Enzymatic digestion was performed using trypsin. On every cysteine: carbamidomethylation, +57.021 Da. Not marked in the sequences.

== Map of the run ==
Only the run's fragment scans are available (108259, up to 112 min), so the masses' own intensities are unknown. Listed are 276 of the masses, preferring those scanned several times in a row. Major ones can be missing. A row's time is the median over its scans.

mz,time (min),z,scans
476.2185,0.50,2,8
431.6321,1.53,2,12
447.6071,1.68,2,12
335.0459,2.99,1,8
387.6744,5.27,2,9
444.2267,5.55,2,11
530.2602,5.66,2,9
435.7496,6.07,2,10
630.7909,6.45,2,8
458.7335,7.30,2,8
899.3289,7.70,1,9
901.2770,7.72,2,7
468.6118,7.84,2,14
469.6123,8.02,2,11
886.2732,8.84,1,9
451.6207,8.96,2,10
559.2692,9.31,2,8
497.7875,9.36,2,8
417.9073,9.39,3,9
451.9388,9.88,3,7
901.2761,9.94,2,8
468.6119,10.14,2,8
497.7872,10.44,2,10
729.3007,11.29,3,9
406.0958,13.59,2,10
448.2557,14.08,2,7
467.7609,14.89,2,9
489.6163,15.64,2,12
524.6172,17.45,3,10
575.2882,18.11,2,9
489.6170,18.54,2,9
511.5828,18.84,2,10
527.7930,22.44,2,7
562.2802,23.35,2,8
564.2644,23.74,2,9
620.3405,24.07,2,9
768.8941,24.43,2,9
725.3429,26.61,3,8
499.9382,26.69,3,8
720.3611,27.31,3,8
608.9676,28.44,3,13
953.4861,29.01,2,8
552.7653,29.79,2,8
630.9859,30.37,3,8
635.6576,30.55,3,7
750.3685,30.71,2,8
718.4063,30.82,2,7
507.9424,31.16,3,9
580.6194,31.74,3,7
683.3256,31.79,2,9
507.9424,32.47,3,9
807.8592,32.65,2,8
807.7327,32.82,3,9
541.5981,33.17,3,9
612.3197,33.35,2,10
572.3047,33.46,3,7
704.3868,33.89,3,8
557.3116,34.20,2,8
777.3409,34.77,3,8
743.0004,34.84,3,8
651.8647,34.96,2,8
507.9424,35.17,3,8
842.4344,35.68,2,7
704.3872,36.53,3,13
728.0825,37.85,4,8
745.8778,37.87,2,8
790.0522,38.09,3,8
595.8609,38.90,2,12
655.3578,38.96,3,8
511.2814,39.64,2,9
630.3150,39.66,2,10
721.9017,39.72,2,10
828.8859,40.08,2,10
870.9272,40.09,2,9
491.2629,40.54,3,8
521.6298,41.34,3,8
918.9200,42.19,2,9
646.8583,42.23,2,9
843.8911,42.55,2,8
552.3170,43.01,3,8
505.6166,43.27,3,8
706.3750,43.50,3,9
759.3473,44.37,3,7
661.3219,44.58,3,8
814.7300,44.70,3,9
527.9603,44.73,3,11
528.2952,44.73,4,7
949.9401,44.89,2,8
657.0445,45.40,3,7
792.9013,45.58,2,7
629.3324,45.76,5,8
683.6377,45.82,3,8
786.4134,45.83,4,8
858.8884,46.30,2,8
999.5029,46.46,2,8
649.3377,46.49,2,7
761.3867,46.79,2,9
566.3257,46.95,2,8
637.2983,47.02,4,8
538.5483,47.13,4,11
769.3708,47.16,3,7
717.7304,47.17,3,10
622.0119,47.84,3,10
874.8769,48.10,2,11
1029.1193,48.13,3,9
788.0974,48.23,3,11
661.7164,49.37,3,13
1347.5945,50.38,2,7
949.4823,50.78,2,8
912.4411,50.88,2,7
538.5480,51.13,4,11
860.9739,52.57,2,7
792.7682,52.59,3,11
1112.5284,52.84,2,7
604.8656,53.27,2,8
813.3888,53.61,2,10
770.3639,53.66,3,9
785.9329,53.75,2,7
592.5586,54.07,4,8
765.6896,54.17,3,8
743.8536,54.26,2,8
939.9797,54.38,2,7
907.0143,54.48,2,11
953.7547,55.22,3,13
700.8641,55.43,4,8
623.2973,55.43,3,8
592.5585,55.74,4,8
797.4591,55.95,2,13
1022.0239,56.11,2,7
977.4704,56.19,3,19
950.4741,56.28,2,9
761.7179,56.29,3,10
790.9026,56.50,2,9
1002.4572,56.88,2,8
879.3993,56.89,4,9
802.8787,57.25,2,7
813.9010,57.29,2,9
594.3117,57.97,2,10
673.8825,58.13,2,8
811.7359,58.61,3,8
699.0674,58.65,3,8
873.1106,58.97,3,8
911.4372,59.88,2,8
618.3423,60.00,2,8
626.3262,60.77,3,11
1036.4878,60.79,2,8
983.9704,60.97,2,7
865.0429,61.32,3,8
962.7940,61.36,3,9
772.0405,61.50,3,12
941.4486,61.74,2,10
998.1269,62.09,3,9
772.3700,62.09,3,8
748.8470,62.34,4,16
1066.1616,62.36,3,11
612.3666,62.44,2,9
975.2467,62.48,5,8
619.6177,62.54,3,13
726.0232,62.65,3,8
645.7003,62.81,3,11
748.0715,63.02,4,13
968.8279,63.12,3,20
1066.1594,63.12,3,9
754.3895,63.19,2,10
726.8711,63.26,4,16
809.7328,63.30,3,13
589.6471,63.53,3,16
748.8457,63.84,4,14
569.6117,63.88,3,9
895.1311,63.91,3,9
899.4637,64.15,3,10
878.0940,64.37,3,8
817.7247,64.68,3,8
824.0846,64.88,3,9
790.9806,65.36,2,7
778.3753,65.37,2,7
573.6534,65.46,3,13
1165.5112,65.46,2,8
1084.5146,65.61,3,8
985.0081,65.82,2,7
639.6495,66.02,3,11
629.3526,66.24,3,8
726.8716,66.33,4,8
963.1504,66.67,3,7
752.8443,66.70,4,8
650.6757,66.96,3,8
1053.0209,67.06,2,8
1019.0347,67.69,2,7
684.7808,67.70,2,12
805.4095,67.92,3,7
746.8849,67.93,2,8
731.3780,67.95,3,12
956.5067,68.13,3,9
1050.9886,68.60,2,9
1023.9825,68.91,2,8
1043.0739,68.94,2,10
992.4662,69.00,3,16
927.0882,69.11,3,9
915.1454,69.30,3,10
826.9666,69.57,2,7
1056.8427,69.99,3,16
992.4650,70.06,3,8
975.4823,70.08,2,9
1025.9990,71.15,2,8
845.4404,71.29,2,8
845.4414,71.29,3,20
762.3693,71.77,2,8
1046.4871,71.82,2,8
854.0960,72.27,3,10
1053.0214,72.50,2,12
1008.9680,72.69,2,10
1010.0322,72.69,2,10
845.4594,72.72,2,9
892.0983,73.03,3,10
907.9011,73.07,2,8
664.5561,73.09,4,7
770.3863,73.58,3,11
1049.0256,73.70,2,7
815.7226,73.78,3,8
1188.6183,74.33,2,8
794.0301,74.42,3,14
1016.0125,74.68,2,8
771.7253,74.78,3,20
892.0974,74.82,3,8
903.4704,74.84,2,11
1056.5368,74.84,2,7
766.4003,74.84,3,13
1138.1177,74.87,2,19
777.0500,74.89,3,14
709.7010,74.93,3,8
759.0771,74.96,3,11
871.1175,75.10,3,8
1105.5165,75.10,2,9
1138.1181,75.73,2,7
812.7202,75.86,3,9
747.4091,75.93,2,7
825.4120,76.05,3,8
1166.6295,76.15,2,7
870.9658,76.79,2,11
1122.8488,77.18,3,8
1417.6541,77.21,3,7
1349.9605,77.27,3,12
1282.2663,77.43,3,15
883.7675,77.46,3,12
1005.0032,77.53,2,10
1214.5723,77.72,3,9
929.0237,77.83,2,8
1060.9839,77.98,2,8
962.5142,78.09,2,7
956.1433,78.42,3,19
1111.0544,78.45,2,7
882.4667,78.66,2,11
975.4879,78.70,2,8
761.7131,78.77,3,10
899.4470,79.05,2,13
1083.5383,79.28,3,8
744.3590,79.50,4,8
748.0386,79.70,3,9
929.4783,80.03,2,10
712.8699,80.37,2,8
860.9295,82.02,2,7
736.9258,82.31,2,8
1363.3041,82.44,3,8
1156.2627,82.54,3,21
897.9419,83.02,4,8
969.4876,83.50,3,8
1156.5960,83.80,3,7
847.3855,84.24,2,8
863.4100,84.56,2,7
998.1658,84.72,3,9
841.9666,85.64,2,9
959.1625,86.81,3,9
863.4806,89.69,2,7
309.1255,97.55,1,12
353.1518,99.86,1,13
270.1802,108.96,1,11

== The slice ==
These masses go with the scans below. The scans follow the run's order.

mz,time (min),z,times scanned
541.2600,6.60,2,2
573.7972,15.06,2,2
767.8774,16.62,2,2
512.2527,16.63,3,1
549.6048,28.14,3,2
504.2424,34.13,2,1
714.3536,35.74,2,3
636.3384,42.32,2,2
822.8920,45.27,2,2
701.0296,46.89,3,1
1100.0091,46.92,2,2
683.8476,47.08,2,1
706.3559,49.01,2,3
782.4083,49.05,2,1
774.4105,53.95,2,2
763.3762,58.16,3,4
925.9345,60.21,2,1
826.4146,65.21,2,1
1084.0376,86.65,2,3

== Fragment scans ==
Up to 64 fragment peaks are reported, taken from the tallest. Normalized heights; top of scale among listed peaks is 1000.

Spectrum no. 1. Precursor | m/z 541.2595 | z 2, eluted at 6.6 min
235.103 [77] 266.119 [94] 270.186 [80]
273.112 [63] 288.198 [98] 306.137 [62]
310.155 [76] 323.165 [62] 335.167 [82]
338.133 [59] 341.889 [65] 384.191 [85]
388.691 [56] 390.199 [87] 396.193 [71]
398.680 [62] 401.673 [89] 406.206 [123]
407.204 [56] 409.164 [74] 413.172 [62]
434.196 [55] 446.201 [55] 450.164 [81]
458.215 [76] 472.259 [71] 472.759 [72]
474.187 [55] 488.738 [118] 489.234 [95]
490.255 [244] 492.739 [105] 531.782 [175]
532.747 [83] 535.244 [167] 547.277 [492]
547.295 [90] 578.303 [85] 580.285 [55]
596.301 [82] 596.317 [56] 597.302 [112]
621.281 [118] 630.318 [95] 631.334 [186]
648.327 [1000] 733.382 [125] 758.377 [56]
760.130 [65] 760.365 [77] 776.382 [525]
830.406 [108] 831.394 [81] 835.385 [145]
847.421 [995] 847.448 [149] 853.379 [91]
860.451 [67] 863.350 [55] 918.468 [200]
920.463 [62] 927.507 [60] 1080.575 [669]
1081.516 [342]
Fragment annotation: y2 (288.198) | y4 (490.255) | y5 (547.277) | y6 (648.327) | y7 (776.382) | y7²⁺ (388.691) | y8 (847.421) | y9 (918.468) | b2 (235.103) | b3 (306.137) | b4 (434.196) | b5 (535.244) | y4-H2O (472.259) | y6-H2O (630.318) | y7-H2O (758.377) | y8-NH3 (830.406) | a4 (406.206) | parent-NH3²⁺ (532.747) | parent (1081.516)
Plausible peptides:
#1 YAAQTGSDIR, secure

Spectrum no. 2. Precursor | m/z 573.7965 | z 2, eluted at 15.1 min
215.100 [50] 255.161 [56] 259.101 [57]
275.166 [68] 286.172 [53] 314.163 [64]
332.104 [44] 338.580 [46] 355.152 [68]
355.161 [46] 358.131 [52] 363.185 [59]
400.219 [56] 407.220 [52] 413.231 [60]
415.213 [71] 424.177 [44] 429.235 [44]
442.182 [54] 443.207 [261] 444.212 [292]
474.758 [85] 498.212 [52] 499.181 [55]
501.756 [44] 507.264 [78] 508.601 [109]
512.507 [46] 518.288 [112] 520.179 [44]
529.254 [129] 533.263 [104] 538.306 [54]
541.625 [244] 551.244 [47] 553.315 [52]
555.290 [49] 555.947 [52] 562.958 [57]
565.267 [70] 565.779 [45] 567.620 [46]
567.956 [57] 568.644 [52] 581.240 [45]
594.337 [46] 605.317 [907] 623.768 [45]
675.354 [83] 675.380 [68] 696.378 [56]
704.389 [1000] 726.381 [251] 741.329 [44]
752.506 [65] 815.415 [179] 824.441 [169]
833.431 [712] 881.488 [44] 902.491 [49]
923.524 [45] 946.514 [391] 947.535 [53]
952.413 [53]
Fragment annotation: y5 (518.288) | y6 (605.317) | y7 (704.389) | y8 (833.431) | y9 (946.514) | b3 (314.163) | b4 (443.207) | y8-H2O (815.415) | a3 (286.172) | a4 (415.213) | int. SGN (259.101)
Plausible peptides:
#1 AEIEVSGNVTK, probable

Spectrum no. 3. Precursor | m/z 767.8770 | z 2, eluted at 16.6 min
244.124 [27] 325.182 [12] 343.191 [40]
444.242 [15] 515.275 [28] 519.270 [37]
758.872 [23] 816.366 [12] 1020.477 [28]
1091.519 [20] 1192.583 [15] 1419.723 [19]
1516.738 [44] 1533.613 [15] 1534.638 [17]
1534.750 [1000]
Fragment annotation: y5 (519.270) | y10 (1020.477) | y11 (1091.519) | y12 (1192.583) | y14 (1419.723) | b2 (244.124) | b3 (343.191) | b4 (444.242) | b5 (515.275) | b8 (816.366) | b3-H2O (325.182) | parent-H2O²⁺ (758.872) | parent (1534.750)
Plausible peptides:
#1 DKVTAGEDSITVDGK, probable

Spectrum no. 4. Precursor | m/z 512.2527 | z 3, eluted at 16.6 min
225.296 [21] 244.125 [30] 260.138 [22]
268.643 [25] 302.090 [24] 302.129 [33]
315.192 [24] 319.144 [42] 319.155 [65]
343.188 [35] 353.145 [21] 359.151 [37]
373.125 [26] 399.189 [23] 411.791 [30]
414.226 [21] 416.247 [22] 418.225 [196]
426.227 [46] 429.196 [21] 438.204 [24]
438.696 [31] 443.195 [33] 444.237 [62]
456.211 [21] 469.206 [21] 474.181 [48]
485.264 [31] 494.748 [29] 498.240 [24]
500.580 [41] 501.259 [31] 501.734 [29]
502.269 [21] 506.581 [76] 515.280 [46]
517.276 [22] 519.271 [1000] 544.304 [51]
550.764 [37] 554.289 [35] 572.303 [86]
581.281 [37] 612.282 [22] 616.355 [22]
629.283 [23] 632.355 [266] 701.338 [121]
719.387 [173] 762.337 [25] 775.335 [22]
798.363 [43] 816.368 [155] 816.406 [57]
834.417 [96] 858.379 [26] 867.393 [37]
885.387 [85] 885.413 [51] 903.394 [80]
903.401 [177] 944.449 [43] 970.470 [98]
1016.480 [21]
Same neutral mass as scan 3, at another charge and at about the same time. Recurring here: scan 3's b2, b3, b4, b5, b8 and y5.
Fragment annotation: y3 (319.155) | y4 (418.225) | y5 (519.271) | y5²⁺ (260.138) | y6 (632.355) | y7 (719.387) | y8 (834.417) | b2 (244.125) | b3 (343.188) | b4 (444.237) | b5 (515.280) | b6 (572.303) | b7 (701.338) | b8 (816.368) | b9 (903.401) | b10 (1016.480) | y3-NH3 (302.129) | y5-H2O (501.259) | y8-H2O (816.406) | y10-H2O²⁺ (501.734) | b4-H2O (426.227) | b6-H2O (554.289) | b8-H2O (798.363) | b9-H2O (885.387) | b9-H2O²⁺ (443.195) | b11-NH3²⁺ (550.764) | a4 (416.247) | a6 (544.304) | parent-NH3³⁺ (506.581) | int. TAGE (359.151)
Plausible peptides:
#1 DKVTAGEDSITVDGK, secure

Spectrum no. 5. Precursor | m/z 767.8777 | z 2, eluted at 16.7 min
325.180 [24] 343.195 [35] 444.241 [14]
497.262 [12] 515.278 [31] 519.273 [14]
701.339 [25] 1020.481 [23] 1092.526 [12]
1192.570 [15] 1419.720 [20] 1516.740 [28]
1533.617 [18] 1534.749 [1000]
The same precursor as scan 3 and at about the same time. The peaks in common include that scan's b3, b4, b5, y5, y10, y12 and y14.
Fragment annotation: y5 (519.273) | y10 (1020.481) | y12 (1192.570) | y14 (1419.720) | b3 (343.195) | b4 (444.241) | b5 (515.278) | b7 (701.339) | parent (1534.749)
Plausible peptides:
#1 DKVTAGEDSITVDGK, probable

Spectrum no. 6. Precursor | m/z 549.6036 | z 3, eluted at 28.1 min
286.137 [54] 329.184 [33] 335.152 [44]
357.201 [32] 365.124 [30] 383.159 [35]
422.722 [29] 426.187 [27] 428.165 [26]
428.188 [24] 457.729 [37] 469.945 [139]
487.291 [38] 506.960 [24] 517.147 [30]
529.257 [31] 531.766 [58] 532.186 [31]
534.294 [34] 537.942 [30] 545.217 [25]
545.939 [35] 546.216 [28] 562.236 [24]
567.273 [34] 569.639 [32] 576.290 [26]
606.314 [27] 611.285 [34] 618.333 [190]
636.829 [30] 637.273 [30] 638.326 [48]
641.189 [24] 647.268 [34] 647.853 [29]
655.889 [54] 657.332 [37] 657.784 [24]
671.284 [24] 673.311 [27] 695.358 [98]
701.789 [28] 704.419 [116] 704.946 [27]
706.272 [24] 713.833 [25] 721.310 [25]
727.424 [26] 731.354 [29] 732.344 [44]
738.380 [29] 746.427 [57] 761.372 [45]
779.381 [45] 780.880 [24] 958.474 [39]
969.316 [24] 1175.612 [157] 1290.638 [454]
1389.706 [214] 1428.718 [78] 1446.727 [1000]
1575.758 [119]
Fragment annotation: y4 (487.291) | y5 (618.333) | y6 (746.427) | y9²⁺ (531.766) | y10 (1175.612) | y11 (1290.638) | y12 (1389.706) | y12²⁺ (695.358) | y13 (1446.727) | y14 (1575.758) | y7-NH3²⁺ (422.722) | y8-NH3 (958.474) | y13-H2O (1428.718) | y14-H2O²⁺ (779.381) | b6-H2O (567.273) | int. EGV (286.137)
Plausible peptides:
#1 AEGVDLSNDKMALQR, secure

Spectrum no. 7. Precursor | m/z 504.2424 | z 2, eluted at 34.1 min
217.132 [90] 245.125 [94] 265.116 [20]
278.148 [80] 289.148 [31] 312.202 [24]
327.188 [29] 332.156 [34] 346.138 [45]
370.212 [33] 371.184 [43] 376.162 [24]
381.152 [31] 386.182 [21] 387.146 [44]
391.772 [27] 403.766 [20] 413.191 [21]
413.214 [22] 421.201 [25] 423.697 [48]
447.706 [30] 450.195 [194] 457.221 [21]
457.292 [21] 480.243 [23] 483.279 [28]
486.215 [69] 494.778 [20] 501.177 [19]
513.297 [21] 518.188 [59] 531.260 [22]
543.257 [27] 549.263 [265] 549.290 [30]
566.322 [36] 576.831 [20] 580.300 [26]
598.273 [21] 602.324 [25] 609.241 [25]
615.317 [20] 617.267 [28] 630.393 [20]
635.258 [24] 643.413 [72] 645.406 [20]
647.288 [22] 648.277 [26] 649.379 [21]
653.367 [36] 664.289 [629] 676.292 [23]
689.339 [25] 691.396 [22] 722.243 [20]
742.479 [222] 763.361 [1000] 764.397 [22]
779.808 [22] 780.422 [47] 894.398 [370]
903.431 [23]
Fragment annotation: y2 (278.148) | y4 (450.195) | y5 (549.263) | y6 (664.289) | y7 (763.361) | y8 (894.398) | y8²⁺ (447.706) | b2 (245.125) | b6 (615.317) | y5-H2O (531.260) | a2 (217.132) | int. MVD (346.138) | int. DVGD (387.146)
Plausible peptides:
#1 IMVDVGDMK, secure

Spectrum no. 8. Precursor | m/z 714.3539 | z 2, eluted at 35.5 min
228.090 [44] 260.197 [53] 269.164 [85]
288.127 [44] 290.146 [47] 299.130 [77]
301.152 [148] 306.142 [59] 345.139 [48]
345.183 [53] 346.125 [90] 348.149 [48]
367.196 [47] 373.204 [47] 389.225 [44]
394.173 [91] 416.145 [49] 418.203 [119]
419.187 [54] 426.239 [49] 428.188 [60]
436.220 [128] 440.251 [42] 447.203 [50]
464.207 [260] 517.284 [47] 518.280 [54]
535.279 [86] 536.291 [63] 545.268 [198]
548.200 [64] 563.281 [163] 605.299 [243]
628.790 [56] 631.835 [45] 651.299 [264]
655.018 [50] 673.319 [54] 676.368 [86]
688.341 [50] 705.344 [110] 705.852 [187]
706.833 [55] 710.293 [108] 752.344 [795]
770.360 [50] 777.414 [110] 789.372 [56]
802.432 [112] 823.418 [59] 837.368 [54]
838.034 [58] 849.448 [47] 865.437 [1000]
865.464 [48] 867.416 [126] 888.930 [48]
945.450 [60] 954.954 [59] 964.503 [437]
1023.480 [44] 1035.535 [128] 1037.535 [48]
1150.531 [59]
Fragment annotation: y2 (260.197) | y5 (651.299) | y6 (752.344) | y7 (865.437) | y8 (964.503) | y9 (1035.535) | y9²⁺ (518.280) | y11²⁺ (605.299) | b3 (306.142) | b5 (464.207) | b6 (563.281) | b7 (676.368) | b8 (777.414) | b6-H2O (545.268) | b11-H2O (1150.531) | a5 (436.220) | parent-H2O²⁺ (705.344) | parent-NH3²⁺ (705.852) | int. TDE (346.125)
Plausible peptides:
#1 FASSAVITDEM[Oxidation]IK, secure

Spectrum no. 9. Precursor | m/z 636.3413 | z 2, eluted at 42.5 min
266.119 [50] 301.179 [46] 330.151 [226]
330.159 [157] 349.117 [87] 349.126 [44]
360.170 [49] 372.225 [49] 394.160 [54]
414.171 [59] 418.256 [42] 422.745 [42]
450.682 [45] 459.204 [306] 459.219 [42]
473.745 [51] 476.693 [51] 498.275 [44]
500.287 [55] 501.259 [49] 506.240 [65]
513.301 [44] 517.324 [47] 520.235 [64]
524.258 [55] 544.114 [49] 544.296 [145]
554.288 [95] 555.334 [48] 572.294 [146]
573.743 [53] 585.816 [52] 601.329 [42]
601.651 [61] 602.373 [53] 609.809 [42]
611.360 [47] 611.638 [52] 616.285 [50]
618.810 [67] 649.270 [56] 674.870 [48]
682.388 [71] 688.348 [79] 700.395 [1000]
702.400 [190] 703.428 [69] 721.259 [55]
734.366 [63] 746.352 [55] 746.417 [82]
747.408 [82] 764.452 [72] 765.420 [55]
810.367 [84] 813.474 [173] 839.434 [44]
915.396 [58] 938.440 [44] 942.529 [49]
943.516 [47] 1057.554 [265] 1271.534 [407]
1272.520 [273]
Fragment annotation: y4 (418.256) | y7 (700.395) | y8 (813.474) | y9 (942.529) | y10 (1057.554) | y11²⁺ (585.816) | b3 (330.159) | b4 (459.204) | b5 (572.294) | y7-H2O (682.388) | b5-H2O (554.288) | a5 (544.296)
Plausible peptides:
#1 TLDEIPNAITGK, probable

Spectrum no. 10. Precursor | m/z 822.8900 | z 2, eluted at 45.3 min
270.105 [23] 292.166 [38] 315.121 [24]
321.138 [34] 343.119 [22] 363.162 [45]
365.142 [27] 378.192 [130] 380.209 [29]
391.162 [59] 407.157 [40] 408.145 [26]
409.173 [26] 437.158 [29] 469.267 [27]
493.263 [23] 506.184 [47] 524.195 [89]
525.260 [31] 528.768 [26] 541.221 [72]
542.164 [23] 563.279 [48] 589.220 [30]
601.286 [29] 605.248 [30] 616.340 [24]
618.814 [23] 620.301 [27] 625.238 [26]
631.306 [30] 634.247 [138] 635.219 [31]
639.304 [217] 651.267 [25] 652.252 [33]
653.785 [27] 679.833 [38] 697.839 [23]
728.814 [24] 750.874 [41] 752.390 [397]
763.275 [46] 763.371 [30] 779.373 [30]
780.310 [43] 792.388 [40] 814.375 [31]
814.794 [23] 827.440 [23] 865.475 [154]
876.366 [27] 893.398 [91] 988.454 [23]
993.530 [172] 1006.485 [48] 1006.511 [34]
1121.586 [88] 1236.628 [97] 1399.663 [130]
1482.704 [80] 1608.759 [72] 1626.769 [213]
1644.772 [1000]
Fragment annotation: y4 (378.192) | y5 (525.260) | y6 (639.304) | y7 (752.390) | y8 (865.475) | y9 (993.530) | y10 (1121.586) | y11 (1236.628) | y11²⁺ (618.814) | y12 (1399.663) | y13²⁺ (750.874) | y14²⁺ (779.373) | b4 (409.173) | b5 (524.195) | b6 (652.252) | b7 (780.310) | b8 (893.398) | b9 (1006.485) | y13-H2O (1482.704) | b4-H2O (391.162) | b5-H2O (506.184) | b6-H2O (634.247) | b6-NH3 (635.219) | b7-NH3 (763.275) | b8-NH3 (876.366) | b9-H2O (988.454) | parent-NH3²⁺ (814.375) | parent (1644.772) | int. YDQ (407.157)
Plausible peptides:
#1 SGTYDQQILNFSSGK, secure

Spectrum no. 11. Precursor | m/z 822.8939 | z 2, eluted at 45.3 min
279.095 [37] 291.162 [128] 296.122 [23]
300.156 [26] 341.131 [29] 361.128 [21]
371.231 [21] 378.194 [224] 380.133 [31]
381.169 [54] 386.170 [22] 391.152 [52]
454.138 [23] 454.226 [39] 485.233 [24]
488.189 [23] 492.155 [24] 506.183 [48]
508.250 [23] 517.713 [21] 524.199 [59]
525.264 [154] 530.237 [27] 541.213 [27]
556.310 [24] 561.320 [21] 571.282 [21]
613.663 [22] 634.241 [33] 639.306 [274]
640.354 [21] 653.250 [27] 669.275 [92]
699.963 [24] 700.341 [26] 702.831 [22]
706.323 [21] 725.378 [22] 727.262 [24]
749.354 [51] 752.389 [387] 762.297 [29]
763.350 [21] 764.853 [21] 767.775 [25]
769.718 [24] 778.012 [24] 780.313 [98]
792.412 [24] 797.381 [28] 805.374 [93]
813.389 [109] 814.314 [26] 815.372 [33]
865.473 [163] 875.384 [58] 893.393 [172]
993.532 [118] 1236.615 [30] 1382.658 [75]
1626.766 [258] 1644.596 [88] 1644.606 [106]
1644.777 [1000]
The same precursor as scan 10 and at about the same time. Shared peaks include scan 10's b8, y4, y5, y6, y7, y8, y9 and y11.
Fragment annotation: y3 (291.162) | y4 (378.194) | y5 (525.264) | y6 (639.306) | y7 (752.389) | y8 (865.473) | y9 (993.532) | y11 (1236.615) | y12²⁺ (700.341) | b5 (524.199) | b7 (780.313) | b8 (893.393) | y12-NH3 (1382.658) | b5-H2O (506.183) | b6-H2O (634.241) | b7-H2O (762.297) | b8-H2O (875.384) | parent (1644.777) | int. YD (279.095) | int. DQQI (485.233)
Plausible peptides:
#1 SGTYDQQILNFSSGK, secure

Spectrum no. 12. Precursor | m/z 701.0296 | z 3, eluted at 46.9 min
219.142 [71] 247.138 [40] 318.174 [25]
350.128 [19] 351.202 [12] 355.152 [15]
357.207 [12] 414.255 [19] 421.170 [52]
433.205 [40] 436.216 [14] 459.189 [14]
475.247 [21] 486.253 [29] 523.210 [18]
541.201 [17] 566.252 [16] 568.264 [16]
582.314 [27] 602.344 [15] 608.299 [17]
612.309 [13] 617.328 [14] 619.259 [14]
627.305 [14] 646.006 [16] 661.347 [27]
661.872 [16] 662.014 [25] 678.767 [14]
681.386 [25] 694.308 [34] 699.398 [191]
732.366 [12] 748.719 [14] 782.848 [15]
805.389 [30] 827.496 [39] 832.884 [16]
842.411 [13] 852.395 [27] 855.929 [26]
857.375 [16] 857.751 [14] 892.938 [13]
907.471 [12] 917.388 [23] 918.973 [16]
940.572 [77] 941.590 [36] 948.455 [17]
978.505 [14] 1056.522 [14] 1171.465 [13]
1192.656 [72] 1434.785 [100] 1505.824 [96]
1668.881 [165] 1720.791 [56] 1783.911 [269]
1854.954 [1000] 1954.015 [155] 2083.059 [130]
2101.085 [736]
Fragment annotation: y6 (602.344) | y7 (699.398) | y8 (827.496) | y8²⁺ (414.255) | y9 (940.572) | y11 (1192.656) | y12²⁺ (661.347) | y13 (1434.785) | y14 (1505.824) | y15 (1668.881) | y16 (1783.911) | y17 (1854.954) | y18 (1954.015) | b2 (247.138) | b3 (318.174) | b4 (433.205) | y3-H2O (357.207) | y5-NH3 (486.253) | y7-H2O (681.386) | y17-H2O²⁺ (918.973) | parent (2101.085) | int. ADYA (421.170)
Plausible peptides:
#1 FVADYALEHDIKPVGAEVK, secure

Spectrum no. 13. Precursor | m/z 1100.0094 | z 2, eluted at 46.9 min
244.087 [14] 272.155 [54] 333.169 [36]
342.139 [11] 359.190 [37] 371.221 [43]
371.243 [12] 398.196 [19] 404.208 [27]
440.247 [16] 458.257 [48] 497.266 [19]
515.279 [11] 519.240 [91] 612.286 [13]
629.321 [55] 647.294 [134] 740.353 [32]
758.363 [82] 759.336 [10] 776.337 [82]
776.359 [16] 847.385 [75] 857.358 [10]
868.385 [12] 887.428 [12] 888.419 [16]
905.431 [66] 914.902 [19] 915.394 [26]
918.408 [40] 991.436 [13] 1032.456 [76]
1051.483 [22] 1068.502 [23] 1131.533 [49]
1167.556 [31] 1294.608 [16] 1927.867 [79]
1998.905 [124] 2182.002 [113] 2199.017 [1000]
Fragment annotation: y3 (333.169) | y4 (404.208) | y5 (519.240) | y7 (647.294) | y8 (776.337) | y9 (847.385) | y10 (918.408) | y11 (1032.456) | y12 (1131.533) | y13 (1294.608) | y18²⁺ (914.902) | y19 (1927.867) | y20 (1998.905) | b3 (272.155) | b4 (371.221) | b5 (458.257) | b6 (515.279) | b7 (629.321) | b8 (758.363) | b9 (905.431) | b10 (1068.502) | b11 (1167.556) | y20-NH3²⁺ (991.436) | b5-H2O (440.247) | b6-H2O (497.266) | b7-NH3 (612.286) | b8-H2O (740.353) | b9-H2O (887.428) | b9-NH3 (888.419) | b10-NH3 (1051.483) | parent (2199.017)
Plausible peptides:
#1 TVAVSGNEFYVNAAEGADADAK, secure

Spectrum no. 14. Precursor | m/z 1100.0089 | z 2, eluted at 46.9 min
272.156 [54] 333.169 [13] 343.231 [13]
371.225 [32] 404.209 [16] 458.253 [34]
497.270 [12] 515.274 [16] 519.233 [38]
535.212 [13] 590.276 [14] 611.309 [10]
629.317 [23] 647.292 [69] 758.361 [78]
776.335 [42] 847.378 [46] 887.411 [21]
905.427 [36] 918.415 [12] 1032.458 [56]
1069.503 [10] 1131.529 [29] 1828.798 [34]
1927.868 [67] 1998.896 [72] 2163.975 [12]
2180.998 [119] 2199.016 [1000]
The same precursor as scan 13 and at about the same time. Shared peaks include that scan's y7, y8, y9, y10, y11, y12, y19 and y20.
Fragment annotation: y3 (333.169) | y4 (404.209) | y5 (519.233) | y6 (590.276) | y7 (647.292) | y8 (776.335) | y9 (847.378) | y10 (918.415) | y11 (1032.458) | y12 (1131.529) | y18 (1828.798) | y19 (1927.868) | y20 (1998.896) | b3 (272.156) | b4 (371.225) | b5 (458.253) | b6 (515.274) | b7 (629.317) | b8 (758.361) | b9 (905.427) | b6-H2O (497.270) | b7-H2O (611.309) | b9-H2O (887.411) | a4 (343.231)
Plausible peptides:
#1 TVAVSGNEFYVNAAEGADADAK, secure

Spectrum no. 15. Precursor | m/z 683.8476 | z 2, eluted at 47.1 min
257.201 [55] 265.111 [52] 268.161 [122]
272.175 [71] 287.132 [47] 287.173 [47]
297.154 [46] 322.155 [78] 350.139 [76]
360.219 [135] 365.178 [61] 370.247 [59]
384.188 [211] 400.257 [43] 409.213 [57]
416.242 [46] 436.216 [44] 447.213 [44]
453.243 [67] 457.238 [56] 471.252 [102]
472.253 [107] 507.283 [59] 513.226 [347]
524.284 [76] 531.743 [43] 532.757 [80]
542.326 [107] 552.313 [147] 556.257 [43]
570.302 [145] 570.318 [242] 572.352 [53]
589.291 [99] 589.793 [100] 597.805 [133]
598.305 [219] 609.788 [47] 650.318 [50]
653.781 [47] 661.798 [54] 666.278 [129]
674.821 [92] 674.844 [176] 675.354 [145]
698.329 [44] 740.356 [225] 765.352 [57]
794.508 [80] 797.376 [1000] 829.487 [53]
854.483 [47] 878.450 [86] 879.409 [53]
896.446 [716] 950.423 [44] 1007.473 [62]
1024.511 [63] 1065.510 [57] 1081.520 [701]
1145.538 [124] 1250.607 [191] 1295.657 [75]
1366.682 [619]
Fragment annotation: y4 (513.226) | y6 (740.356) | y7 (797.376) | y8 (896.446) | y9 (1024.511) | y10 (1081.520) | y11²⁺ (597.805) | y12 (1295.657) | b5 (471.252) | b6 (570.318) | b9 (854.483) | y8-H2O (878.450) | y8-NH3 (879.409) | y9-NH3 (1007.473) | y10-NH3²⁺ (532.757) | y11-NH3²⁺ (589.291) | b3-H2O (268.161) | b5-H2O (453.243) | b6-H2O (552.313) | b12-NH3²⁺ (609.788) | a6 (542.326) | parent-H2O²⁺ (674.844) | y11-NH3²⁺ 13C (589.793)
Plausible peptides:
#1 ATLGQVGNIDHEL, secure

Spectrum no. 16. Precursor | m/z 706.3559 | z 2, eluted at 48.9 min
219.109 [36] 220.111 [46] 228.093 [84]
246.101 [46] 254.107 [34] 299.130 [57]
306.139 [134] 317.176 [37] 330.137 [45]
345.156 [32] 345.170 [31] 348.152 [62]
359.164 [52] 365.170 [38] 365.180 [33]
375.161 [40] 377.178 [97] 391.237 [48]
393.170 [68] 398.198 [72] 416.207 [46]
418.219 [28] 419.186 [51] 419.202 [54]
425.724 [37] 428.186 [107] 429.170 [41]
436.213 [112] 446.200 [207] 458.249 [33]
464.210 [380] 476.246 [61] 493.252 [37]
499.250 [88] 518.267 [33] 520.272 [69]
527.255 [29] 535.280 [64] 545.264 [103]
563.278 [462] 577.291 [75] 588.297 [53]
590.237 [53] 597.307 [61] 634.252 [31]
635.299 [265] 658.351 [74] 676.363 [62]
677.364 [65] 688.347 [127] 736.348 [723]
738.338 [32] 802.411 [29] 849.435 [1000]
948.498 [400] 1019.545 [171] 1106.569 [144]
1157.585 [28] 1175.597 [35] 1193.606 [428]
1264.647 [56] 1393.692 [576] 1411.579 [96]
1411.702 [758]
Relative to scan 8, this peptide measures about 16.00 Da lighter. The peaks in common include that scan's b3, b5, b6 and b7. Moved by the same mass: that scan's y5 to 635.299, y6 to 736.348, y7 to 849.435, y8 to 948.498, y9 to 1019.545.
Fragment annotation: y3 (391.237) | y4 (520.272) | y5 (635.299) | y6 (736.348) | y7 (849.435) | y8 (948.498) | y9 (1019.545) | y10 (1106.569) | y11 (1193.606) | y11²⁺ (597.307) | y12 (1264.647) | b2 (219.109) | b3 (306.139) | b4 (393.170) | b5 (464.210) | b6 (563.278) | b7 (676.363) | y7-H2O²⁺ (416.207) | y11-H2O (1175.597) | y11-H2O²⁺ (588.297) | b4-H2O (375.161) | b5-H2O (446.200) | b6-H2O (545.264) | b7-H2O (658.351) | a4 (365.180) | a5 (436.213) | a6 (535.280) | parent (1411.702)
Plausible peptides:
#1 FASSAVITDEMIK, secure

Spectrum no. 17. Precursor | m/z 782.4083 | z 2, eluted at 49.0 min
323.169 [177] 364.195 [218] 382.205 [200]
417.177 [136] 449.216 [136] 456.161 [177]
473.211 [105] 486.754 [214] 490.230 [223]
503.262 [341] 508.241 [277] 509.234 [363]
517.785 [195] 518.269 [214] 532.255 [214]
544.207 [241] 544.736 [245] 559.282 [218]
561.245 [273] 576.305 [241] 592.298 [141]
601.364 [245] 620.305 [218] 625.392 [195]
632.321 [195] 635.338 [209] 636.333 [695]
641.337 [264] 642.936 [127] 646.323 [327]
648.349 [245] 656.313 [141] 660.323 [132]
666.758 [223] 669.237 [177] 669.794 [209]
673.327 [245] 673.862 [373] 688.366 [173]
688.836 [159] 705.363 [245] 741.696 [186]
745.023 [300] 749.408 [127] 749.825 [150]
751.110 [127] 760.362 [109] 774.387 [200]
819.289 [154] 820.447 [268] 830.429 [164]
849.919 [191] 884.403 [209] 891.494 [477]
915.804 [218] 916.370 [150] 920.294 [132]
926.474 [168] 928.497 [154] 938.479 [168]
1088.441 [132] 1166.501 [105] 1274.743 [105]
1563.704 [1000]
Fragment annotation: y4 (508.241) | y5 (636.333) | y6 (749.408) | y7 (820.447) | y8 (891.494) | b6 (673.327) | b9 (928.497) | y4-H2O (490.230) | b6-NH3 (656.313)
Plausible peptides:
#1 NVAM[Oxidation]QIAALKPQYT, favoured

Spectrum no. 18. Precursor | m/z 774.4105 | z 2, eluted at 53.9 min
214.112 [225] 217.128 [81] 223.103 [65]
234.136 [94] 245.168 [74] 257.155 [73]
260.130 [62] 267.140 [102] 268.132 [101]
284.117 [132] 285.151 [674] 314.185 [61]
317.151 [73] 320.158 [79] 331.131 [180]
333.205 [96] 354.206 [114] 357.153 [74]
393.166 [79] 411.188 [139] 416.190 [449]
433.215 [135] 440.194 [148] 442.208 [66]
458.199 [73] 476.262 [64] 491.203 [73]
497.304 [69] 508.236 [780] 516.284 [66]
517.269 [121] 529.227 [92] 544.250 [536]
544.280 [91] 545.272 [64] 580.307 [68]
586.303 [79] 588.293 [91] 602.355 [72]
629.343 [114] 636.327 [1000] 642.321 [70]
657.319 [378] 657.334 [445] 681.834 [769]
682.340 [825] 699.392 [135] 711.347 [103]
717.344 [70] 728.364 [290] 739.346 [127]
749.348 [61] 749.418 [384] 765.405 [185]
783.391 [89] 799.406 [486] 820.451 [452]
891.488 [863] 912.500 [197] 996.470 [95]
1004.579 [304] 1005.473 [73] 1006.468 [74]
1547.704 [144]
Fragment annotation: y3 (411.188) | y4 (508.236) | y5 (636.327) | y6 (749.418) | y7 (820.451) | y8 (891.488) | y9 (1004.579) | b3 (285.151) | b4 (416.190) | b5 (544.250) | b6 (657.334) | b7 (728.364) | b8 (799.406) | b9 (912.500) | y3-H2O (393.166) | y4-NH3 (491.203) | b3-H2O (267.140) | b3-NH3 (268.132) | b7-NH3 (711.347) | a3 (257.155) | a6 (629.343) | parent-H2O²⁺ (765.405) | int. KPQY (517.269)
Plausible peptides:
#1 NVAMQIAALKPQYT, secure

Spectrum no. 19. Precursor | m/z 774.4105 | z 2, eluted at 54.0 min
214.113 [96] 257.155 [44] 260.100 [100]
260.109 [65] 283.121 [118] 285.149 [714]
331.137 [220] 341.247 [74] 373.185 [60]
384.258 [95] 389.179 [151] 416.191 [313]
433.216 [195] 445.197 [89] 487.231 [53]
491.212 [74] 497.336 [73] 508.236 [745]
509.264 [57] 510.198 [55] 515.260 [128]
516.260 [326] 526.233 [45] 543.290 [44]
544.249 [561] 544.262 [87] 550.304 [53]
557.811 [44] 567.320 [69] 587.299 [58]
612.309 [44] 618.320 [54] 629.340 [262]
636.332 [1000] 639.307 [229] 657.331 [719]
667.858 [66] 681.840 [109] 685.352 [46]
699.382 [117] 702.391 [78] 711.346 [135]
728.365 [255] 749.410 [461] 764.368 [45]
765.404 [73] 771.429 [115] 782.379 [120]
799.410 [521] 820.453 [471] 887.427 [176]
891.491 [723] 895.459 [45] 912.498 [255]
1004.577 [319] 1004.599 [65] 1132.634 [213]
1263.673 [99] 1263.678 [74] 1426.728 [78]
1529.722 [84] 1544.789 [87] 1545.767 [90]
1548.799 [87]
The same precursor as scan 18 and at about the same time. Recurring here: scan 18's b8, b9, y4, y5, y6, y7, y8 and y9.
Fragment annotation: y4 (508.236) | y5 (636.332) | y6 (749.410) | y7 (820.453) | y8 (891.491) | y9 (1004.577) | y10 (1132.634) | y11 (1263.678) | y12²⁺ (667.858) | b4 (416.191) | b5 (544.249) | b6 (657.331) | b7 (728.365) | b8 (799.410) | b9 (912.498) | y4-NH3 (491.212) | y5-H2O (618.320) | y10-H2O²⁺ (557.811) | b7-NH3 (711.346) | b8-NH3 (782.379) | b9-NH3 (895.459) | a5 (516.260) | a6 (629.340) | parent-H2O²⁺ (765.404) | int. AALK (384.258) | int. PQY (389.179)
Plausible peptides:
#1 NVAMQIAALKPQYT, secure

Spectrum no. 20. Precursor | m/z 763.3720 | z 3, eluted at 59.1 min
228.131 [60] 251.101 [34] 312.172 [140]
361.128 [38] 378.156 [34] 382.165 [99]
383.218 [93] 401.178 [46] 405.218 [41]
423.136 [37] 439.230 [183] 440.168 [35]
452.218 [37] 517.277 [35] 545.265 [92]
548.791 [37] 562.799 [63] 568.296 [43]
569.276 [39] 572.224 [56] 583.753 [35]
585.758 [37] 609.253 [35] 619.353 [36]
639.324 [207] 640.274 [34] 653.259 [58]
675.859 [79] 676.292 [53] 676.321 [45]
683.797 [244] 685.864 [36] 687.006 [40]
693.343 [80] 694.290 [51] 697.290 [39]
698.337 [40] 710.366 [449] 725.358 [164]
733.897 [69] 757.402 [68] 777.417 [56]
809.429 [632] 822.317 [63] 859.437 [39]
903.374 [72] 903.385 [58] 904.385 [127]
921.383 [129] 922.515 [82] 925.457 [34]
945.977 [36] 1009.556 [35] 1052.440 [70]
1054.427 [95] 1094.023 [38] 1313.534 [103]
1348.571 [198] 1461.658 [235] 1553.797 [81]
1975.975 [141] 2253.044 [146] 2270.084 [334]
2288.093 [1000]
Fragment annotation: y2 (312.172) | y3 (383.218) | y5 (568.296) | y6 (639.324) | y7 (710.366) | y8 (809.429) | y8²⁺ (405.218) | y9 (922.515) | y10 (1009.556) | y14²⁺ (733.897) | y15 (1553.797) | y15²⁺ (777.417) | y19 (1975.975) | y21³⁺ (725.358) | b6 (572.224) | b8 (822.317) | b9 (921.383) | b10 (1052.440) | y7-NH3 (693.343) | y13-NH3²⁺ (675.859) | b4-H2O (382.165) | b5-NH3 (440.168) | b9-H2O (903.385) | b9-NH3 (904.385) | b13-H2O (1348.571) | b14-H2O (1461.658) | parent (2288.093) | int. LN (228.131) | int. YS (251.101)
Plausible peptides:
#1 NPTSGDYSVMLNSIVAAQGAHR, secure

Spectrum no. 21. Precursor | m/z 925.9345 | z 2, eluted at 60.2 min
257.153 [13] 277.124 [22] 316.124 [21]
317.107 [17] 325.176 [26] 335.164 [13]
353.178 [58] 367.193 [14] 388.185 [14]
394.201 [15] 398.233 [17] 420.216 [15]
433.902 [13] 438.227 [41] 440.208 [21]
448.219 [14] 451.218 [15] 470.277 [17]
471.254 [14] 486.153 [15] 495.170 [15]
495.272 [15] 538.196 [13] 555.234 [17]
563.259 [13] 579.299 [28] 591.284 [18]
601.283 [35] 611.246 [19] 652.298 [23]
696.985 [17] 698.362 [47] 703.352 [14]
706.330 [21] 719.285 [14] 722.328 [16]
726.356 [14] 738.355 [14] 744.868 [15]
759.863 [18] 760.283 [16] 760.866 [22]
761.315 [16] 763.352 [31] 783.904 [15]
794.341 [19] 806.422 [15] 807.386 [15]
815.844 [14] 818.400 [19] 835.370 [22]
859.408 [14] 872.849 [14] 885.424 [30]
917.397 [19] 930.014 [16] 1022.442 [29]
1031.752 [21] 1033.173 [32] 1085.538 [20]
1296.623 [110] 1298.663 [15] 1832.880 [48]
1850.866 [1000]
Fragment annotation: y3 (438.227) | y4 (601.283) | y5 (738.355) | y6 (885.424) | y8 (1085.538) | y10 (1296.623) | y11²⁺ (706.330) | b3 (353.178) | b4 (440.208) | b5 (555.234) | b6 (652.298) | y9-H2O²⁺ (591.284) | b3-H2O (335.164) | b8-H2O (835.370)
Plausible peptides:
#1 [Gln->pyro-Glu]-QQLSDPNSIFHYYQK, secure

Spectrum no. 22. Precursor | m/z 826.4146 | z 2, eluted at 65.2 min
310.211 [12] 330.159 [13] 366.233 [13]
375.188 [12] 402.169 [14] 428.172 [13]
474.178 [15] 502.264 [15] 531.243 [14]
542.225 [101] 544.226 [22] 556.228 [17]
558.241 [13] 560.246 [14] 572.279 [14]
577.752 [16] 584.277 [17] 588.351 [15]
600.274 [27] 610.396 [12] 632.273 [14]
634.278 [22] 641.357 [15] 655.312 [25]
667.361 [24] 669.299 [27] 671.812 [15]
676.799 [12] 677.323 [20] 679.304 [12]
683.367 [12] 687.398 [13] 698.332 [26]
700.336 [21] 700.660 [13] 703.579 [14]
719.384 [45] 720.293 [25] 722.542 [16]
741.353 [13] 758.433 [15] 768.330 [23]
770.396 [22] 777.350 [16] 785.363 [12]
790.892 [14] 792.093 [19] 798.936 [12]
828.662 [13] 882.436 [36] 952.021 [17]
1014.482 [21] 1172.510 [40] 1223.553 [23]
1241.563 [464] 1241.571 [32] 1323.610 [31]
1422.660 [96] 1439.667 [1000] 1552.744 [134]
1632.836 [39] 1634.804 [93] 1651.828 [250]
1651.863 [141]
Fragment annotation: y6 (542.225) | y7 (655.312) | y9 (882.436) | y12 (1241.571) | y13²⁺ (671.812) | y14 (1439.667) | y15 (1552.744) | b3 (310.211) | b7 (770.396) | y12-H2O (1223.553) | parent (1651.828) | int. PMMN (474.178) | int. PTPMM (558.241)
Plausible peptides:
#1 VLPTPMMNIINGGSHA, probable

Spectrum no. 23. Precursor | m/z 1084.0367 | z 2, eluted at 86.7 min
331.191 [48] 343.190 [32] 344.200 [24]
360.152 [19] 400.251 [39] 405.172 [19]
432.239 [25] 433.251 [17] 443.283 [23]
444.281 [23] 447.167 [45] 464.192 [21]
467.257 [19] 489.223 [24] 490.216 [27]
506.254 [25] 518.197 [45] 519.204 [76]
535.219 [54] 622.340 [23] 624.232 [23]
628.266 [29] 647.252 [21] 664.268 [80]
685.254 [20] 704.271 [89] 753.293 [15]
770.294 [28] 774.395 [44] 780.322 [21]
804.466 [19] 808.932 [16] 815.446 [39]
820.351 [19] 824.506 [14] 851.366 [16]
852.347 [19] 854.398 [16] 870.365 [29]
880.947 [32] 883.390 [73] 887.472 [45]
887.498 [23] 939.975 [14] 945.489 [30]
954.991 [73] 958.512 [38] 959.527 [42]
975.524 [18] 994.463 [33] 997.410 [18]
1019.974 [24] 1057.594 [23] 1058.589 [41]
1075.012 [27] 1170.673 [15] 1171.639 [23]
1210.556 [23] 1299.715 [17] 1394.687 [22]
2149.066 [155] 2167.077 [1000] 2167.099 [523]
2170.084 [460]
Fragment annotation: y3 (331.191) | y4 (432.239) | y7 (774.395) | y8 (887.472) | y9 (958.512) | y10 (1057.594) | y11 (1170.673) | y12 (1299.715) | y17²⁺ (880.947) | b4 (464.192) | b5 (535.219) | b6 (664.268) | b9 (997.410) | y18-H2O²⁺ (945.489) | b4-NH3 (447.167) | b5-NH3 (518.197) | b6-NH3 (647.252) | b7-NH3 (704.271) | parent-H2O²⁺ (1075.012)
Plausible peptides:
#1 QMFGAEGFEIVAINDLTSPK, secure

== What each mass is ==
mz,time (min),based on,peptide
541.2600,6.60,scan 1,YAAQTGSDIR
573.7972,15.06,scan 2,AEIEVSGNVTK
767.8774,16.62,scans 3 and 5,DKVTAGEDSITVDGK
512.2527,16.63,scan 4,DKVTAGEDSITVDGK
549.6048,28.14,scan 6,AEGVDLSNDKMALQR
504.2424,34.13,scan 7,IMVDVGDMK
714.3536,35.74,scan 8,FASSAVITDEM[Oxidation]IK
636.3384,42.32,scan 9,TLDEIPNAITGK
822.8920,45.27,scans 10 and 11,SGTYDQQILNFSSGK
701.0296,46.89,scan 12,FVADYALEHDIKPVGAEVK
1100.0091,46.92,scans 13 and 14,TVAVSGNEFYVNAAEGADADAK
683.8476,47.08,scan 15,ATLGQVGNIDHEL
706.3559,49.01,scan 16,FASSAVITDEMIK
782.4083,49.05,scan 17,NVAM[Oxidation]QIAALKPQYT (uncertain)
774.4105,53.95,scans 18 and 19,NVAMQIAALKPQYT
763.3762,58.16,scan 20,NPTSGDYSVMLNSIVAAQGAHR
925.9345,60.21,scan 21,[Gln->pyro-Glu]-QQLSDPNSIFHYYQK
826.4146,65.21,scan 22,VLPTPMMNIINGGSHA
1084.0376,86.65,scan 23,QMFGAEGFEIVAINDLTSPK